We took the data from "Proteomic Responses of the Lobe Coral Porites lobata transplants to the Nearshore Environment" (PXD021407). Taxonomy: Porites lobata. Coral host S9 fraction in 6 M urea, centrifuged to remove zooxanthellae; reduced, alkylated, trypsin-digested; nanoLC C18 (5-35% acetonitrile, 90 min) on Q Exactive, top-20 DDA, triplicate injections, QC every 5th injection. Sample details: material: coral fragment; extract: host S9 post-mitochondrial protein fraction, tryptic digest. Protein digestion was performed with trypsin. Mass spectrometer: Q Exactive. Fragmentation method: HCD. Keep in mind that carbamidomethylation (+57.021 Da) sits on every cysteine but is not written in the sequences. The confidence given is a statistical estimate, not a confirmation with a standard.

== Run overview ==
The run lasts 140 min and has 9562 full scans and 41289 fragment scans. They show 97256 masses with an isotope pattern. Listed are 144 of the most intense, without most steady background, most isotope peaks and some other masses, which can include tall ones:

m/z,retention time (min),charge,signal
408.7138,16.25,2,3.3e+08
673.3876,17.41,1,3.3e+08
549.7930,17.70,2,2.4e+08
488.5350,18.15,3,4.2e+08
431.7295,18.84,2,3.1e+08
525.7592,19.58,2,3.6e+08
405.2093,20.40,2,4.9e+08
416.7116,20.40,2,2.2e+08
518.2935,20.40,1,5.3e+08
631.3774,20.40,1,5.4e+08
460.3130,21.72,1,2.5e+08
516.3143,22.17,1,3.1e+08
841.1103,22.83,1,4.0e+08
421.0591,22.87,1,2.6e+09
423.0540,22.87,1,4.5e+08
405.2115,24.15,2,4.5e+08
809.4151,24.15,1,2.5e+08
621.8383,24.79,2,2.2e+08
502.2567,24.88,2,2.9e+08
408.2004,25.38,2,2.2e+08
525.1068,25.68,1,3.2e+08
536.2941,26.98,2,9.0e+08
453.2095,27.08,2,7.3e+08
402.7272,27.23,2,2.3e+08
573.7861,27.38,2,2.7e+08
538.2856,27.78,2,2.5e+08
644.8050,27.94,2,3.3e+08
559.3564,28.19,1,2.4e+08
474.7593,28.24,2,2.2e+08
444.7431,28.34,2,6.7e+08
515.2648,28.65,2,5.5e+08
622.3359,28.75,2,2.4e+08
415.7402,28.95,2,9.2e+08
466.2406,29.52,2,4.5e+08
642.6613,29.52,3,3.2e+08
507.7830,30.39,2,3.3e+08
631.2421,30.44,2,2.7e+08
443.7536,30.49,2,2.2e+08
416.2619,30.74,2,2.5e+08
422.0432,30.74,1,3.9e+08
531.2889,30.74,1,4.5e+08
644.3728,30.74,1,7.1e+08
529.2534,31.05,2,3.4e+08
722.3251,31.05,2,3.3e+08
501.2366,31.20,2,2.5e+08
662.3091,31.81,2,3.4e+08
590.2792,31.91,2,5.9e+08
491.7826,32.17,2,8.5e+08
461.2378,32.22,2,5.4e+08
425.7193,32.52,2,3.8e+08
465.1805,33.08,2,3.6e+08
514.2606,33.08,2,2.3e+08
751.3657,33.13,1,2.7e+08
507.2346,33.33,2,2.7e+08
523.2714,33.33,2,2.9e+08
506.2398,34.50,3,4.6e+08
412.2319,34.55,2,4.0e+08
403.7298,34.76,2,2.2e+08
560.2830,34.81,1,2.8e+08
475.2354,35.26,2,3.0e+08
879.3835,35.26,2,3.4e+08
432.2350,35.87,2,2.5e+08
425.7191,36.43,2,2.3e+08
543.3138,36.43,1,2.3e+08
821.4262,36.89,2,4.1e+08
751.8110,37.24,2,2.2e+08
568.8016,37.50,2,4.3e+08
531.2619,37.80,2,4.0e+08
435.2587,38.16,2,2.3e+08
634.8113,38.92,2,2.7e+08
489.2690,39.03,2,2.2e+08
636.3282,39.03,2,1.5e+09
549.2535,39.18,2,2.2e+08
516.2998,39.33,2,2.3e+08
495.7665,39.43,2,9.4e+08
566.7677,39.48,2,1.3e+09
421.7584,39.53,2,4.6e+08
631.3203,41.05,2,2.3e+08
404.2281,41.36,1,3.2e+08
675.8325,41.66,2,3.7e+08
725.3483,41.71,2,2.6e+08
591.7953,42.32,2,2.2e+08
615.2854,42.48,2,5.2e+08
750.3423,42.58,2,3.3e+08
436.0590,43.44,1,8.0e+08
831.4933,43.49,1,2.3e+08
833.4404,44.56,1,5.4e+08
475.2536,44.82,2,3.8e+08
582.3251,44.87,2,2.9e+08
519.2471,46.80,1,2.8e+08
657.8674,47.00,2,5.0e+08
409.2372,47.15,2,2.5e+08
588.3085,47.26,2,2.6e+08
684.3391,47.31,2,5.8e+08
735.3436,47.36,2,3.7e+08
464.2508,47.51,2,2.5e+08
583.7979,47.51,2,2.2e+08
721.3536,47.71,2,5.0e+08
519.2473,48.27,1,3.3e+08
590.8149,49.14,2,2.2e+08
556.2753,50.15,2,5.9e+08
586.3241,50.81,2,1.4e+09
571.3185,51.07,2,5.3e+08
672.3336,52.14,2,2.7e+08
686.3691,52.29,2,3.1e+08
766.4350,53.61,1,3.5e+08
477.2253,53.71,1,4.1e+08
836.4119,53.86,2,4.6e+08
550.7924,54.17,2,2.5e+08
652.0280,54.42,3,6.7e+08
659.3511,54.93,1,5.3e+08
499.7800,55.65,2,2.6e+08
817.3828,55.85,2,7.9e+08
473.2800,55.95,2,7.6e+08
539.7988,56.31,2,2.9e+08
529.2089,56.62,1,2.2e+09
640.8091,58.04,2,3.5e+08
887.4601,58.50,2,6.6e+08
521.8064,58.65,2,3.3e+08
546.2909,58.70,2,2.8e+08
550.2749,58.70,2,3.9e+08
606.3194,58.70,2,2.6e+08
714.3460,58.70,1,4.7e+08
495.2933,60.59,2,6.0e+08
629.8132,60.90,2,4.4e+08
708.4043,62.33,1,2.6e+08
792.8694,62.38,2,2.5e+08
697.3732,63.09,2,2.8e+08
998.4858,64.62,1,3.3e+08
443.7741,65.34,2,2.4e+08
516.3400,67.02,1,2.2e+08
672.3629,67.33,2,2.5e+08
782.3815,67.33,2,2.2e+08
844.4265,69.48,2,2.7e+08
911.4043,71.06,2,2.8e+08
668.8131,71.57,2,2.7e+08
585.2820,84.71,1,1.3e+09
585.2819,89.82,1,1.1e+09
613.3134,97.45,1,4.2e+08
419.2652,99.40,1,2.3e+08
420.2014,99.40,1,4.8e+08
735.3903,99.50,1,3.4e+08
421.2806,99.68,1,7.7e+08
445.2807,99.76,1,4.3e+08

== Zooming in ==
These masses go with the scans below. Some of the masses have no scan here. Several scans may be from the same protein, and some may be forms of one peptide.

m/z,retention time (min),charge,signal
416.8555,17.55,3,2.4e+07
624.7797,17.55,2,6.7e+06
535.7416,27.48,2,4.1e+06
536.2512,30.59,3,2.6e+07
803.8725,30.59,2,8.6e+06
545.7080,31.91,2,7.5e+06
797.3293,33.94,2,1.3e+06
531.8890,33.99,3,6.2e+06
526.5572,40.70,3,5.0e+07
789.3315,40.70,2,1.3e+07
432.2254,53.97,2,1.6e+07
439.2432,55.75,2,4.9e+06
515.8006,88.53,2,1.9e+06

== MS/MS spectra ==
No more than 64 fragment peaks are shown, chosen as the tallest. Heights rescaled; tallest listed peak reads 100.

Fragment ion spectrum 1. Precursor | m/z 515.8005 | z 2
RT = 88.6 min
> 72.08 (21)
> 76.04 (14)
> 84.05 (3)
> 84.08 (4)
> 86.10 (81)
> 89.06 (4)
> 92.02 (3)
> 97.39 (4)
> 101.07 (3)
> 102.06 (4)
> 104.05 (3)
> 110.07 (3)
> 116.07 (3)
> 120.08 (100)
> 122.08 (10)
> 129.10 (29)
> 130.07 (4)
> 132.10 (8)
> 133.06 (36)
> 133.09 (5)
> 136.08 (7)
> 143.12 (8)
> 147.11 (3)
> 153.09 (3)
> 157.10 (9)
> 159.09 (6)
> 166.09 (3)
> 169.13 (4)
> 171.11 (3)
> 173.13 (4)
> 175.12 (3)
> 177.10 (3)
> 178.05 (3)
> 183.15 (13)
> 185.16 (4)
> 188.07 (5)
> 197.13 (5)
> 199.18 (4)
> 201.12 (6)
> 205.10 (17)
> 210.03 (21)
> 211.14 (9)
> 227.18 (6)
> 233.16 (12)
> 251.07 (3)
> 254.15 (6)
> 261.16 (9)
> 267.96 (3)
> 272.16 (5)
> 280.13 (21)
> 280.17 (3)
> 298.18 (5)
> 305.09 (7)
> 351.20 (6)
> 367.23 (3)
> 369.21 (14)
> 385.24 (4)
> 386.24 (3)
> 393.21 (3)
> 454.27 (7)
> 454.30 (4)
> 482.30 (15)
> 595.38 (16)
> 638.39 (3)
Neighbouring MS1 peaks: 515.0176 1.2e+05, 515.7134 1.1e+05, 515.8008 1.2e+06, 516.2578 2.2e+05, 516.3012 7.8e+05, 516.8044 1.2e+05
Suggested sequence: GVPISAILFGG (firm)
Peak labels: 72.08: imm. V, 76.04: y1, 86.10: imm. L/I, 120.08: imm. F, 129.10: a2, 133.06: y2, 157.10: b2, 169.13: int(VP-28), 173.13: int(IS-28), 177.10: int(FG-28), 183.15: int(PI-28), 197.13: int(VP), 199.18: int(IL-28), 201.12: int(IS), 205.10: int(FG), 211.14: int(PI), 227.18: int(IL), 233.16: int(LF-28), 254.15: b3, 261.16: int(LF), 272.16: int(ISA), 280.13: y3, 280.17: int(PIS-18), 298.18: int(PIS), 367.23: b4, 369.21: int(PISA), 385.24: int(ISAI), 393.21: y4, 454.27: b5, 482.30: int(PISAI), 595.38: int(PISAIL), 638.39: b7

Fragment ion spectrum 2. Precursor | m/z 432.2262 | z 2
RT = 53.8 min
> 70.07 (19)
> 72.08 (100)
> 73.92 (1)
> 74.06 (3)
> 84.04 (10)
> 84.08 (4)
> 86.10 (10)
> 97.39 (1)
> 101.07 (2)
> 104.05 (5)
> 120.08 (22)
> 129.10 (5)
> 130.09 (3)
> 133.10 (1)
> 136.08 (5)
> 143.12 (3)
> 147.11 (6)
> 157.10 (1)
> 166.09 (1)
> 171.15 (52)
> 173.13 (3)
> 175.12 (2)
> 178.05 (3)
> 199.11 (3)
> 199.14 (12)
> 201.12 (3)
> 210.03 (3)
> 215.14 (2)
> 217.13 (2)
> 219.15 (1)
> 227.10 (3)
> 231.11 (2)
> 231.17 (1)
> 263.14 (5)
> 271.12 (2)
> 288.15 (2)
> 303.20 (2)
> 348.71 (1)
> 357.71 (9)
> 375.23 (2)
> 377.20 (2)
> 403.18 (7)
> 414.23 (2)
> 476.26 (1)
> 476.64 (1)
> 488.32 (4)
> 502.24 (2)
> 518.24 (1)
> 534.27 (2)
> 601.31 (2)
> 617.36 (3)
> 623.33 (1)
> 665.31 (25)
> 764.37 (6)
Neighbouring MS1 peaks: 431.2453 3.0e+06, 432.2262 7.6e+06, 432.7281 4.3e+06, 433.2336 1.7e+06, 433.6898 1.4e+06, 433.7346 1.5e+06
Suggested sequence: VVMRDPF (good)
Peak labels: 70.07: imm. P, 72.08: imm. V, 104.05: imm. M, 120.08: imm. F, 166.09: y1, 171.15: a2, 199.14: b2, 263.14: y2, 288.15: int(MR), 403.18: int(MRD), 502.24: int(VMRD), 534.27: y4, 601.31: b5, 665.31: y5, 764.37: y6

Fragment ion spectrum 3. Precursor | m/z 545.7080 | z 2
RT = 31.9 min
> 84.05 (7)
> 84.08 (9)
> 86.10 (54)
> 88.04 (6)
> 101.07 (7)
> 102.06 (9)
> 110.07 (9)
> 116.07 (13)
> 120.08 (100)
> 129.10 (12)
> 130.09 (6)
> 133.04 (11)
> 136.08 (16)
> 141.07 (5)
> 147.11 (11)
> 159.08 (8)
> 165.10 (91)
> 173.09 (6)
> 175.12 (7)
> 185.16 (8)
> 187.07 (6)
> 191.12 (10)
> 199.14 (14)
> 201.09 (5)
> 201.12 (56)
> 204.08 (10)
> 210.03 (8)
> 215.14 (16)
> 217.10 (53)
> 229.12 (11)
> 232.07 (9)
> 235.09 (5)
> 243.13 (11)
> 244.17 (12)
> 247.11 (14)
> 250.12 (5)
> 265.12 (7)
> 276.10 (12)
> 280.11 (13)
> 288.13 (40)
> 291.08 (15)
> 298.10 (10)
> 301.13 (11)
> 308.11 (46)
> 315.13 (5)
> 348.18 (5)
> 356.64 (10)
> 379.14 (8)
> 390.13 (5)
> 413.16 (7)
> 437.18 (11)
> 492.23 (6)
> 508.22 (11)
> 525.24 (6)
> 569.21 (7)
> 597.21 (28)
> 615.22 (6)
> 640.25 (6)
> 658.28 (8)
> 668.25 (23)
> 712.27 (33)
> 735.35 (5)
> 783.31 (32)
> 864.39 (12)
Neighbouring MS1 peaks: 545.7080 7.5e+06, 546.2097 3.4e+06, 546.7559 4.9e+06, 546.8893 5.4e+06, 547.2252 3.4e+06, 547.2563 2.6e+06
Suggested sequence: FCAPSDHCP (firm)
Peak labels: 88.04: imm. D, 110.07: imm. H, 116.07: y1, 120.08: imm. F, 133.04: imm. C(cam), 276.10: y2, 280.11: a2, 308.11: b2, 356.64: y6(2+), 379.14: b3, 413.16: y3, 437.18: int(PSDH), 597.21: y5-18, 615.22: y5, 712.27: y6, 783.31: y7

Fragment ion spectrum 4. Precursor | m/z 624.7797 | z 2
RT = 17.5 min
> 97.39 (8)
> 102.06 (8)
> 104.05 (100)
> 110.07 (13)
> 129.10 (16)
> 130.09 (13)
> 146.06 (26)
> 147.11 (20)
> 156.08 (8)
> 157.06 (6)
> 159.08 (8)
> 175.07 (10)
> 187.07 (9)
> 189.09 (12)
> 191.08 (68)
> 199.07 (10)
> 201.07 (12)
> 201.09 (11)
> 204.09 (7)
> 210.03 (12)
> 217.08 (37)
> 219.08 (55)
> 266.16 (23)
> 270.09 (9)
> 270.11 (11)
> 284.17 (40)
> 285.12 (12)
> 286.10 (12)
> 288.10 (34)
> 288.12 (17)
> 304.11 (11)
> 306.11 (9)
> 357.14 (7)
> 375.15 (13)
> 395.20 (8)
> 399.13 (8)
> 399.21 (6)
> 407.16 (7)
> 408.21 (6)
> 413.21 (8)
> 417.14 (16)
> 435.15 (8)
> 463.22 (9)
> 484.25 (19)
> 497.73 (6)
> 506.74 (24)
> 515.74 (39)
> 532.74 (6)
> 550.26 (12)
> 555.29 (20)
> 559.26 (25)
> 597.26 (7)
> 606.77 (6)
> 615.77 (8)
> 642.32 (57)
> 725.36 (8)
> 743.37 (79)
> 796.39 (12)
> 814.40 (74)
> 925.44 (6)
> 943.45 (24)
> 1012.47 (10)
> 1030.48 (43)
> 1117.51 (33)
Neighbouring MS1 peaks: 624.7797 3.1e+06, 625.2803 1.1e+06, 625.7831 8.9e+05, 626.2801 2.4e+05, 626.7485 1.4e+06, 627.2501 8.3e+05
Suggested sequence: MSSEATSAAEHK (firm)
Peak labels: 102.06: imm. E, 104.05: imm. M, 110.07: imm. H, 129.10: y1-18, 130.09: y1-17, 147.11: y1, 157.06: int(SS-18), 159.08: int(SA), 175.07: int(SS), 189.09: int(TS), 191.08: a2, 199.07: int(SE-18), 201.07: b2-18, 201.09: int(EA), 217.08: int(SE), 219.08: b2, 266.16: y2-18, 270.11: int(SEA-18), 284.17: y2, 286.10: int(SSE-18), 288.10: b3-18, 288.12: int(SEA), 304.11: int(SSE), 306.11: b3, 375.15: int(SSEA), 395.20: y3-18, 407.16: a4, 413.21: y3, 417.14: b4-18, 435.15: b4, 463.22: y9-18(2+), 484.25: y4, 506.74: y10-18(2+), 515.74: y10(2+), 550.26: y11-18(2+), 555.29: y5, 559.26: y11(2+), 615.77: prec-18(2+), 642.32: y6, 725.36: y7-18, 743.37: y7, 796.39: y8-18, 814.40: y8, 925.44: y9-18, 943.45: y9, 1012.47: y10-18, 1030.48: y10, 1117.51: y11

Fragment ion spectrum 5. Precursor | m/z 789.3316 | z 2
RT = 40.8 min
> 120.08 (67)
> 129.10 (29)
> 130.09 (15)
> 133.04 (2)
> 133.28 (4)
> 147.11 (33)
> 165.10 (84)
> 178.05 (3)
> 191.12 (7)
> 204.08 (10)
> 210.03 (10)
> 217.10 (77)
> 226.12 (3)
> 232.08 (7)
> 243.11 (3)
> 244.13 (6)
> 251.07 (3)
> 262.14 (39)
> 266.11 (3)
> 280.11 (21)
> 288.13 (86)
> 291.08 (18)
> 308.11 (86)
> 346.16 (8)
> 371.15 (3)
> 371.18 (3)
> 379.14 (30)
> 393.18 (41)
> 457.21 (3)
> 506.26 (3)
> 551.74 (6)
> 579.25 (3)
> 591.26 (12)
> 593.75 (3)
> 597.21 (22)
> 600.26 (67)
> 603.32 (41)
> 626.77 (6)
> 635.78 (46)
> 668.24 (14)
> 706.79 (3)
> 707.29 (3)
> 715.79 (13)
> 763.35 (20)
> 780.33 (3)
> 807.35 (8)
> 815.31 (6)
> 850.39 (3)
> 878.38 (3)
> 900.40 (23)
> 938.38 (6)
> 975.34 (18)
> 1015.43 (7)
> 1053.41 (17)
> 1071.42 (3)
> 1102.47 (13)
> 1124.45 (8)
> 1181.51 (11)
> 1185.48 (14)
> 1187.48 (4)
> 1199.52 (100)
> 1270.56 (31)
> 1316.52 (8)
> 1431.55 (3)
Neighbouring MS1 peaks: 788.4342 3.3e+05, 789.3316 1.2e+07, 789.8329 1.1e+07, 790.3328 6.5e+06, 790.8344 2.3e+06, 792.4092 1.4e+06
Compared with scan 3, the neutral mass is about 487.25 Da heavier. The peaks in common include that scan's b2 and b3. Moved by the same mass: that scan's y1 to 603.32 (y5 here), y2 to 763.35 (y6 here), y3 to 900.40 (y7 here), y5 to 1102.47 (y9 here), y6 to 1199.52 (y10 here).
Suggested sequence: FCAPSDHCPIMDK (firm)
Peak labels: 120.08: imm. F, 129.10: y1-18, 130.09: y1-17, 133.04: imm. C(cam), 147.11: y1, 204.08: int(CA-28), 232.08: int(CA), 244.13: y2-18, 262.14: y2, 280.11: a2, 308.11: b2, 371.15: int(APSD), 371.18: int(CPI), 379.14: b3, 393.18: y3, 457.21: int(PIMD), 506.26: y4, 551.74: y9(2+), 591.26: y10-18(2+), 597.21: int(PSDHC), 600.26: y10(2+), 603.32: y5, 626.77: y11-18(2+), 635.78: y11(2+), 706.79: y12-18(2+), 715.79: y12(2+), 763.35: y6, 780.33: prec-18(2+), 815.31: b7, 900.40: y7, 975.34: b8, 1015.43: y8, 1102.47: y9, 1181.51: y10-18, 1185.48: b10, 1199.52: y10, 1270.56: y11, 1316.52: b11, 1431.55: b12

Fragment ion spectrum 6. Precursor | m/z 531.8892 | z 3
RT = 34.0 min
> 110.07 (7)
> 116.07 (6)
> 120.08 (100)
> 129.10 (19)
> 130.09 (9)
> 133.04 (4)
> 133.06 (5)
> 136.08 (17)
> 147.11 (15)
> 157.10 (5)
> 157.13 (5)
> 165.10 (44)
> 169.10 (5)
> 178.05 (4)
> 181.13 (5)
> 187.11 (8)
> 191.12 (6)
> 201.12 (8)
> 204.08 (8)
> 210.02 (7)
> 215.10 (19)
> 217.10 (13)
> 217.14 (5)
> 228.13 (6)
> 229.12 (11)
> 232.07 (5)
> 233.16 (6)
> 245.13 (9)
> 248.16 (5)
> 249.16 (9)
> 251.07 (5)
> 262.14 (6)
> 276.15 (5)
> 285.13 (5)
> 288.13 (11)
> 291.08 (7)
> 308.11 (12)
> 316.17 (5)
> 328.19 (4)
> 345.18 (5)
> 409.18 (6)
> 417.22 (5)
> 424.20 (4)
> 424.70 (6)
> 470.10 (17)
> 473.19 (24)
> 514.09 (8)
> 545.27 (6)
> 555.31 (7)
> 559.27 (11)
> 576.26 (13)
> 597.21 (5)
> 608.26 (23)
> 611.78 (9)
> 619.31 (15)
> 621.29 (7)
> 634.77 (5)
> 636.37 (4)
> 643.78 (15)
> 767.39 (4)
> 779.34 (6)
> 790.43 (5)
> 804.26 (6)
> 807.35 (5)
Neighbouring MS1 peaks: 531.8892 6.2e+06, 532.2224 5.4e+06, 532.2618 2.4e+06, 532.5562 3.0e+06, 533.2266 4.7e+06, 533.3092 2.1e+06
Relative to scan 5, this peptide measures about 16.00 Da heavier. Recurring here: scan 5's b2, y1 and y2. Shifted by that mass, divided by the ion's charge: scan 5's y3 to 409.18, y5 to 619.31, y6 to 779.34, y10(2+) to 608.26, y11(2+) to 643.78.
Suggested sequence: FCAPSDHCPIM[+15.9949]DK (firm)
Peak labels: 110.07: imm. H, 120.08: imm. F, 129.10: y1-18, 130.09: y1-17, 133.04: imm. C(cam), 147.11: y1, 262.14: y2, 308.11: b2, 345.18: y3-64, 409.18: y3, 555.31: y5-64, 576.26: y10-64(2+), 597.21: int(PSDHC), 608.26: y10(2+), 611.78: y11-64(2+), 619.31: y5, 634.77: y11-18(2+), 643.78: y11(2+), 779.34: y6

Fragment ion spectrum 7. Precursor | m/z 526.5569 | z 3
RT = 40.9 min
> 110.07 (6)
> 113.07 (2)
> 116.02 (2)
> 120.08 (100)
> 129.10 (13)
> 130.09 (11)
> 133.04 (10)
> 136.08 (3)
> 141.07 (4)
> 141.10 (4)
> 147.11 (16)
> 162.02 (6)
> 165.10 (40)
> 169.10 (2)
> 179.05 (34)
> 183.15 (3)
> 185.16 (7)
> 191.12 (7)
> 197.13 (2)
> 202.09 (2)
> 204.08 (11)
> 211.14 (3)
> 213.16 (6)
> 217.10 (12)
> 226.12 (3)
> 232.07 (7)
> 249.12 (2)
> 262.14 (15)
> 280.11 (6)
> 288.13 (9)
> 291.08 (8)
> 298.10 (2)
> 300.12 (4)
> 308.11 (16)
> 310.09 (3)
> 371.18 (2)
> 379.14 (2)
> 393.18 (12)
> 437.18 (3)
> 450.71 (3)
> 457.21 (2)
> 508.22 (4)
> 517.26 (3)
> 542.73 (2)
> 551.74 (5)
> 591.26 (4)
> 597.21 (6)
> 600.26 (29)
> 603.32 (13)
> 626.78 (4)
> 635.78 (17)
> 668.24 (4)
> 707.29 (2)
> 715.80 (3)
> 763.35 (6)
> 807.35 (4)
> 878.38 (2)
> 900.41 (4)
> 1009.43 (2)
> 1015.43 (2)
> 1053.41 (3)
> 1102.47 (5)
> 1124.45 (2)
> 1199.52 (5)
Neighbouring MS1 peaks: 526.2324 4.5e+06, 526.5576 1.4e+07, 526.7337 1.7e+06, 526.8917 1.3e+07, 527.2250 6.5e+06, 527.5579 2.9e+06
Same neutral mass as scan 5, at another charge and at about the same time. The peaks in common include scan 5's y7, y8, y9, y9(2+), y10, y10(2+), y11(2+) and y12(2+).
Suggested sequence: FCAPSDHCPIMDK (firm)
Peak labels: 110.07: imm. H, 120.08: imm. F, 129.10: y1-18, 130.09: y1-17, 133.04: imm. C(cam), 141.10: int(AP-28), 147.11: y1, 169.10: int(AP), 183.15: int(PI-28), 204.08: int(CA-28), 211.14: int(PI), 232.07: int(CA), 262.14: y2, 280.11: a2, 298.10: int(HC), 300.12: int(PSD), 308.11: b2, 371.18: int(CPI), 379.14: b3, 393.18: y3, 437.18: int(PSDH), 450.71: y7(2+), 457.21: int(PIMD), 508.22: y8(2+), 542.73: y9-18(2+), 551.74: y9(2+), 591.26: y10-18(2+), 597.21: int(PSDHC), 600.26: y10(2+), 603.32: y5, 626.78: y11-18(2+), 635.78: y11(2+), 715.80: y12(2+), 763.35: y6, 900.41: y7, 1015.43: y8, 1102.47: y9, 1199.52: y10

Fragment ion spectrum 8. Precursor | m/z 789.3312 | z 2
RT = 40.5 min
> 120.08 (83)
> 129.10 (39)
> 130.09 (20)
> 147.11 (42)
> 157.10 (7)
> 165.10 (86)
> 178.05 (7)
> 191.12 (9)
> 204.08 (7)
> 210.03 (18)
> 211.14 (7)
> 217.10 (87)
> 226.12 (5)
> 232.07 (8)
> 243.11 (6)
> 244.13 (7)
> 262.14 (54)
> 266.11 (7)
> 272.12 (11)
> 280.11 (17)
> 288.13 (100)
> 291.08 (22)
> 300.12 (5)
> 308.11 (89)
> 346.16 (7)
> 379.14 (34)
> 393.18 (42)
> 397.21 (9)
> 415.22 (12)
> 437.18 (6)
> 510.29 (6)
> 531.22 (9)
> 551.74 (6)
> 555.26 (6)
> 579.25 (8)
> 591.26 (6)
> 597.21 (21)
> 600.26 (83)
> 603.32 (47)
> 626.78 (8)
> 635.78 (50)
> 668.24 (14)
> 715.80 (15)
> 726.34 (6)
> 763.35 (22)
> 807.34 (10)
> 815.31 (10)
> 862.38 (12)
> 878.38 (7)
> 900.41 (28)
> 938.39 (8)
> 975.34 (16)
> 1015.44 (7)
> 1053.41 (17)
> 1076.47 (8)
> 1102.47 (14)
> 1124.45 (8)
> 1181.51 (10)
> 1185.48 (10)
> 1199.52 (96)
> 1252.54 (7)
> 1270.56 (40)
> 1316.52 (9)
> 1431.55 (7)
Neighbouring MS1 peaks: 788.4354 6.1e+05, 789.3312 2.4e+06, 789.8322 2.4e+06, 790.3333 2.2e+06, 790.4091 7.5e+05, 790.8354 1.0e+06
Same precursor as scan 5 and at about the same time. The peaks in common include scan 5's y8, y9, y9(2+), y10, y10(2+), y11, y11(2+) and y12(2+).
Suggested sequence: FCAPSDHCPIMDK (firm)
Peak labels: 120.08: imm. F, 129.10: y1-18, 130.09: y1-17, 147.11: y1, 204.08: int(CA-28), 211.14: int(PI), 232.07: int(CA), 244.13: y2-18, 262.14: y2, 280.11: a2, 300.12: int(PSD), 308.11: b2, 379.14: b3, 393.18: y3, 437.18: int(PSDH), 551.74: y9(2+), 591.26: y10-18(2+), 597.21: int(PSDHC), 600.26: y10(2+), 603.32: y5, 626.78: y11-18(2+), 635.78: y11(2+), 715.80: y12(2+), 763.35: y6, 815.31: b7, 900.41: y7, 975.34: b8, 1015.44: y8, 1102.47: y9, 1181.51: y10-18, 1185.48: b10, 1199.52: y10, 1252.54: y11-18, 1270.56: y11, 1316.52: b11, 1431.55: b12

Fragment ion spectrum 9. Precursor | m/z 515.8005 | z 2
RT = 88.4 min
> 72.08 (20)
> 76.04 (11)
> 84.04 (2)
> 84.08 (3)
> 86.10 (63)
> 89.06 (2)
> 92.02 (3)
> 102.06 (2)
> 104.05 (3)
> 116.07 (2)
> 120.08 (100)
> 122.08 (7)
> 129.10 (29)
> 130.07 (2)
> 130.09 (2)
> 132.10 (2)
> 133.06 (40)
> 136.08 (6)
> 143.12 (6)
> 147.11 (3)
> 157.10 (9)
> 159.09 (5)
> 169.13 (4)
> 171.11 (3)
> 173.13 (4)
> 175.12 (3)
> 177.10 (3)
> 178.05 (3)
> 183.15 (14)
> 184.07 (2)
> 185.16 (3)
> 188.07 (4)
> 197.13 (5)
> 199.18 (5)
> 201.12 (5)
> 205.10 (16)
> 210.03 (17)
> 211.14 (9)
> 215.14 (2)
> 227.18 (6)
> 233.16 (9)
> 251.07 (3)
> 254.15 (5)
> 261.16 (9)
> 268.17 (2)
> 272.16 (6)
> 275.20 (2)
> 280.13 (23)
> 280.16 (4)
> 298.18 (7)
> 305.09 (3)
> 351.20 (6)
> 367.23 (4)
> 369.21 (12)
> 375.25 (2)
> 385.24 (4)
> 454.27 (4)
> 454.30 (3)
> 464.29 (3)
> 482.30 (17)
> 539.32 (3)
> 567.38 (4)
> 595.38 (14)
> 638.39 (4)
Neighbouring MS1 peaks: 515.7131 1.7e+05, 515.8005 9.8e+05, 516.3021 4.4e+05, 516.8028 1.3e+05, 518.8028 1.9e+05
Same precursor as scan 1 and at about the same time. Shared peaks include that scan's b2, b3, b4, b5, b7, y1, y2 and y3.
Suggested sequence: GVPISAILFGG (firm)
Peak labels: 72.08: imm. V, 76.04: y1, 86.10: imm. L/I, 120.08: imm. F, 129.10: a2, 133.06: y2, 157.10: b2, 169.13: int(VP-28), 173.13: int(IS-28), 177.10: int(FG-28), 183.15: int(PI-28), 197.13: int(VP), 199.18: int(IL-28), 201.12: int(IS), 205.10: int(FG), 211.14: int(PI), 227.18: int(IL), 233.16: int(LF-28), 254.15: b3, 261.16: int(LF), 272.16: int(ISA), 280.13: y3, 280.16: int(PIS-18), 298.18: int(PIS), 367.23: b4, 369.21: int(PISA), 385.24: int(ISAI), 454.27: b5, 482.30: int(PISAI), 595.38: int(PISAIL), 638.39: b7

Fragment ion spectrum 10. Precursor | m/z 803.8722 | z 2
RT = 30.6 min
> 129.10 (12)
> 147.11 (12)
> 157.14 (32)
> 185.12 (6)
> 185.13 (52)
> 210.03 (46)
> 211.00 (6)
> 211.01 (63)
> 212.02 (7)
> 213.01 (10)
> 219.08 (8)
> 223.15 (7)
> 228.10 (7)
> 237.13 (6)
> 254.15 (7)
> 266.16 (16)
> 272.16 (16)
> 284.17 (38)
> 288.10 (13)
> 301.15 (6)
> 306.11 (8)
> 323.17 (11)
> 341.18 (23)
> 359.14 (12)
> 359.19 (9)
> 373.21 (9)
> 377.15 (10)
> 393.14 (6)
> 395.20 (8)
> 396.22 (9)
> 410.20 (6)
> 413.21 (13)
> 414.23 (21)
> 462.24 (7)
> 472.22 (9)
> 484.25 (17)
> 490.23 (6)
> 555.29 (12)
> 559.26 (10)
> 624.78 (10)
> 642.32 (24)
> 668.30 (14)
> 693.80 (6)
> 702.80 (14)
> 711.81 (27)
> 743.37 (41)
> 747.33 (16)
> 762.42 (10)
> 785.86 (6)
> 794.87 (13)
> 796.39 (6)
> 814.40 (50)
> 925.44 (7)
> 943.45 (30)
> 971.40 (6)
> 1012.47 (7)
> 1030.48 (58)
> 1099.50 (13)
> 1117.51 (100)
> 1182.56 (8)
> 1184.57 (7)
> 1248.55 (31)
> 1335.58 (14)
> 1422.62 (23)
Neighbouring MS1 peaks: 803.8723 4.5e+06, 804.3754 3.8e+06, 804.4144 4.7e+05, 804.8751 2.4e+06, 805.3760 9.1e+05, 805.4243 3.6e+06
Compared with scan 4, this peptide measures about 358.18 Da heavier. Recurring here: scan 4's y5, y6, y7, y8, y9, y10, y11 and y11(2+).
Suggested sequence: IASSMSSEATSAAEHK (firm)
Peak labels: 129.10: y1-18, 147.11: y1, 157.14: a2, 185.13: b2, 254.15: b3-18, 266.16: y2-18, 272.16: b3, 284.17: y2, 288.10: int(SSM-18), 306.11: int(SSM), 341.18: b4-18, 359.19: b4, 377.15: int(ASSM), 393.14: int(SSMS), 395.20: y3-18, 413.21: y3, 462.24: a5, 472.22: y9(2+), 484.25: y4, 490.23: b5, 555.29: y5, 559.26: y11(2+), 624.78: y12(2+), 642.32: y6, 668.30: y13(2+), 702.80: y14-18(2+), 711.81: y14(2+), 743.37: y7, 747.33: y15(2+), 794.87: prec-18(2+), 796.39: y8-18, 814.40: y8, 925.44: y9-18, 943.45: y9, 1012.47: y10-18, 1030.48: y10, 1099.50: y11-18, 1117.51: y11, 1248.55: y12, 1335.58: y13, 1422.62: y14

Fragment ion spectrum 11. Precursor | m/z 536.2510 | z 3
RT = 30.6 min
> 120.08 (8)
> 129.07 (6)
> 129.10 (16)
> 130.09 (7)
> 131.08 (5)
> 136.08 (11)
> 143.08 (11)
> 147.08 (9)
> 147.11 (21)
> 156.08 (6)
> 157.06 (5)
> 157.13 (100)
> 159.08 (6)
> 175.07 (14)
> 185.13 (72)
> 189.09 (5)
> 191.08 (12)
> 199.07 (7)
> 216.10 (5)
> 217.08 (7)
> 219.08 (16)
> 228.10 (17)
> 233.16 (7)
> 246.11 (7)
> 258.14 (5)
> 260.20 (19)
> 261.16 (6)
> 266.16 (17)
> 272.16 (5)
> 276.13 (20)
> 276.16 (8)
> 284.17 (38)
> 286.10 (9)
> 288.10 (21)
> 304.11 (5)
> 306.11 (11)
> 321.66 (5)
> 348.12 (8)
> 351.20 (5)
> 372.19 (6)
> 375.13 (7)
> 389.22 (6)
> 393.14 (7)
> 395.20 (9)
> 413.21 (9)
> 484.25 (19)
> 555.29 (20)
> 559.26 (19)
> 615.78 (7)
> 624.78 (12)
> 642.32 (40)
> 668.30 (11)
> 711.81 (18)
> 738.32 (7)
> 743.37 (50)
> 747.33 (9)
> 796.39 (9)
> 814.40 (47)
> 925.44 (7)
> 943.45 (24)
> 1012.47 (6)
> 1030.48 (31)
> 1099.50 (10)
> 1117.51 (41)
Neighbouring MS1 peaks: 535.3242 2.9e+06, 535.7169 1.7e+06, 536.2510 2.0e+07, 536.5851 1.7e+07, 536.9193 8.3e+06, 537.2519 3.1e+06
The same neutral mass as scan 10, at another charge and at about the same time. The peaks in common include scan 10's y9, y10, y11, y11(2+), y12(2+), y13(2+), y14(2+) and y15(2+).
Suggested sequence: IASSMSSEATSAAEHK (firm)
Peak labels: 129.10: y1-18, 130.09: y1-17, 131.08: int(AS-28), 143.08: int(AA), 147.08: int(SS-28), 147.11: y1, 157.06: int(SS-18), 157.13: a2, 159.08: int(AS), 175.07: int(SS), 185.13: b2, 189.09: int(TS), 191.08: int(SM-28), 199.07: int(SE-18), 217.08: int(SE), 219.08: int(SM), 228.10: int(ASS-18), 246.11: int(ASS), 266.16: y2-18, 272.16: b3, 284.17: y2, 286.10: int(SSE-18), 288.10: int(SSM-18), 304.11: int(SSE), 306.11: int(SSM), 321.66: y6(2+), 372.19: y7(2+), 393.14: int(SSMS), 395.20: y3-18, 413.21: y3, 484.25: y4, 555.29: y5, 559.26: y11(2+), 615.78: y12-18(2+), 624.78: y12(2+), 642.32: y6, 668.30: y13(2+), 711.81: y14(2+), 738.32: y15-18(2+), 743.37: y7, 747.33: y15(2+), 796.39: y8-18, 814.40: y8, 925.44: y9-18, 943.45: y9, 1012.47: y10-18, 1030.48: y10, 1099.50: y11-18, 1117.51: y11

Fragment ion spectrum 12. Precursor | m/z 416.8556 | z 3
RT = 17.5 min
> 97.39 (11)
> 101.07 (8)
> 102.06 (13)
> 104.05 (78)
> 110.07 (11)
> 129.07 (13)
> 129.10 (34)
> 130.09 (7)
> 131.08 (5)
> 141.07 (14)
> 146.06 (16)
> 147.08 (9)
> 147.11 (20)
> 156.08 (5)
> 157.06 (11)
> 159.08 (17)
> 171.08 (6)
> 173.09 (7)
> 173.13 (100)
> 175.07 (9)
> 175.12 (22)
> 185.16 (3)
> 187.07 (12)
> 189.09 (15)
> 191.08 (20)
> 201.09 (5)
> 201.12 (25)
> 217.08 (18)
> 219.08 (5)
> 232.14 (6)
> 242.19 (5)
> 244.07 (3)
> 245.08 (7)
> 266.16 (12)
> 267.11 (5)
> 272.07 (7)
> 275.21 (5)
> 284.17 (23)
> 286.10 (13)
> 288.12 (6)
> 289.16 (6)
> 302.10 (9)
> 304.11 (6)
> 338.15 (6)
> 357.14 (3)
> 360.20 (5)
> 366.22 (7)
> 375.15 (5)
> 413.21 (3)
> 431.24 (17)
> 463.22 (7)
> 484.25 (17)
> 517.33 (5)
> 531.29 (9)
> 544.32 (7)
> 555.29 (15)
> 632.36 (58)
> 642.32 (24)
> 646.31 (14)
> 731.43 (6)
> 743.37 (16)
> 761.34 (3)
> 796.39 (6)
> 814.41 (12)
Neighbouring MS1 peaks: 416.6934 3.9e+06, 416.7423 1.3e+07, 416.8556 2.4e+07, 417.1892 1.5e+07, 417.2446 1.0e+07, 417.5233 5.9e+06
Same neutral mass as scan 4, in a different charge state and at about the same time. Shared peaks include that scan's y1, y2, y3, y4, y5, y6, y7 and y8.
Suggested sequence: MSSEATSAAEHK (firm)
Peak labels: 102.06: imm. E, 104.05: imm. M, 110.07: imm. H, 129.10: y1-18, 130.09: y1-17, 147.11: y1, 191.08: a2, 219.08: b2, 266.16: y2-18, 284.17: y2, 286.10: int(SSE-18), 288.12: int(SEA), 304.11: int(SSE), 338.15: int(AEH), 375.15: int(SSEA), 413.21: y3, 463.22: y9-18(2+), 484.25: y4, 555.29: y5, 642.32: y6, 743.37: y7, 796.39: y8-18, 814.41: y8

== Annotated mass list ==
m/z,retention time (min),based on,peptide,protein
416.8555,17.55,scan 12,MSSEATSAAEHK,phosphoenolpyruvate carboxykinase (GTP) (A0ABN8QBF0)
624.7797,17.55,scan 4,MSSEATSAAEHK,phosphoenolpyruvate carboxykinase (GTP) (A0ABN8QBF0)
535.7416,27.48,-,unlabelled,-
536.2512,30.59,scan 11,IASSMSSEATSAAEHK,phosphoenolpyruvate carboxykinase (GTP) (A0ABN8QBF0)
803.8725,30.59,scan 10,IASSMSSEATSAAEHK,phosphoenolpyruvate carboxykinase (GTP) (A0ABN8QBF0)
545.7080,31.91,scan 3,FCAPSDHCP,phosphoenolpyruvate carboxykinase (GTP) (A0ABN8QBF0)
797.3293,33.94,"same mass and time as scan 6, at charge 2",FCAPSDHCPIM[+15.9949]DK,phosphoenolpyruvate carboxykinase (GTP) (A0ABN8QBF0)
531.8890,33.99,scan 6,FCAPSDHCPIM[+15.9949]DK,phosphoenolpyruvate carboxykinase (GTP) (A0ABN8QBF0)
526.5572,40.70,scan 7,FCAPSDHCPIMDK,phosphoenolpyruvate carboxykinase (GTP) (A0ABN8QBF0)
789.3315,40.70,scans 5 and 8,FCAPSDHCPIMDK,phosphoenolpyruvate carboxykinase (GTP) (A0ABN8QBF0)
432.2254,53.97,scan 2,VVMRDPF,phosphoenolpyruvate carboxykinase (GTP) (A0ABN8QBF0)
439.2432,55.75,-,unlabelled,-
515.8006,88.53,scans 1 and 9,GVPISAILFGG,phosphoenolpyruvate carboxykinase (GTP) (A0ABN8QBF0)

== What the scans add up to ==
- Scans 1, 2, 3, 4, 5, 6, 7, 8, 9, 10, 11 and 12: 6 peptides of phosphoenolpyruvate carboxykinase (GTP) (PLOB_00004381, A0ABN8QBF0). These scans cover residues 410-422, 429-439, 460-475 and 478-484 of its 626 residues.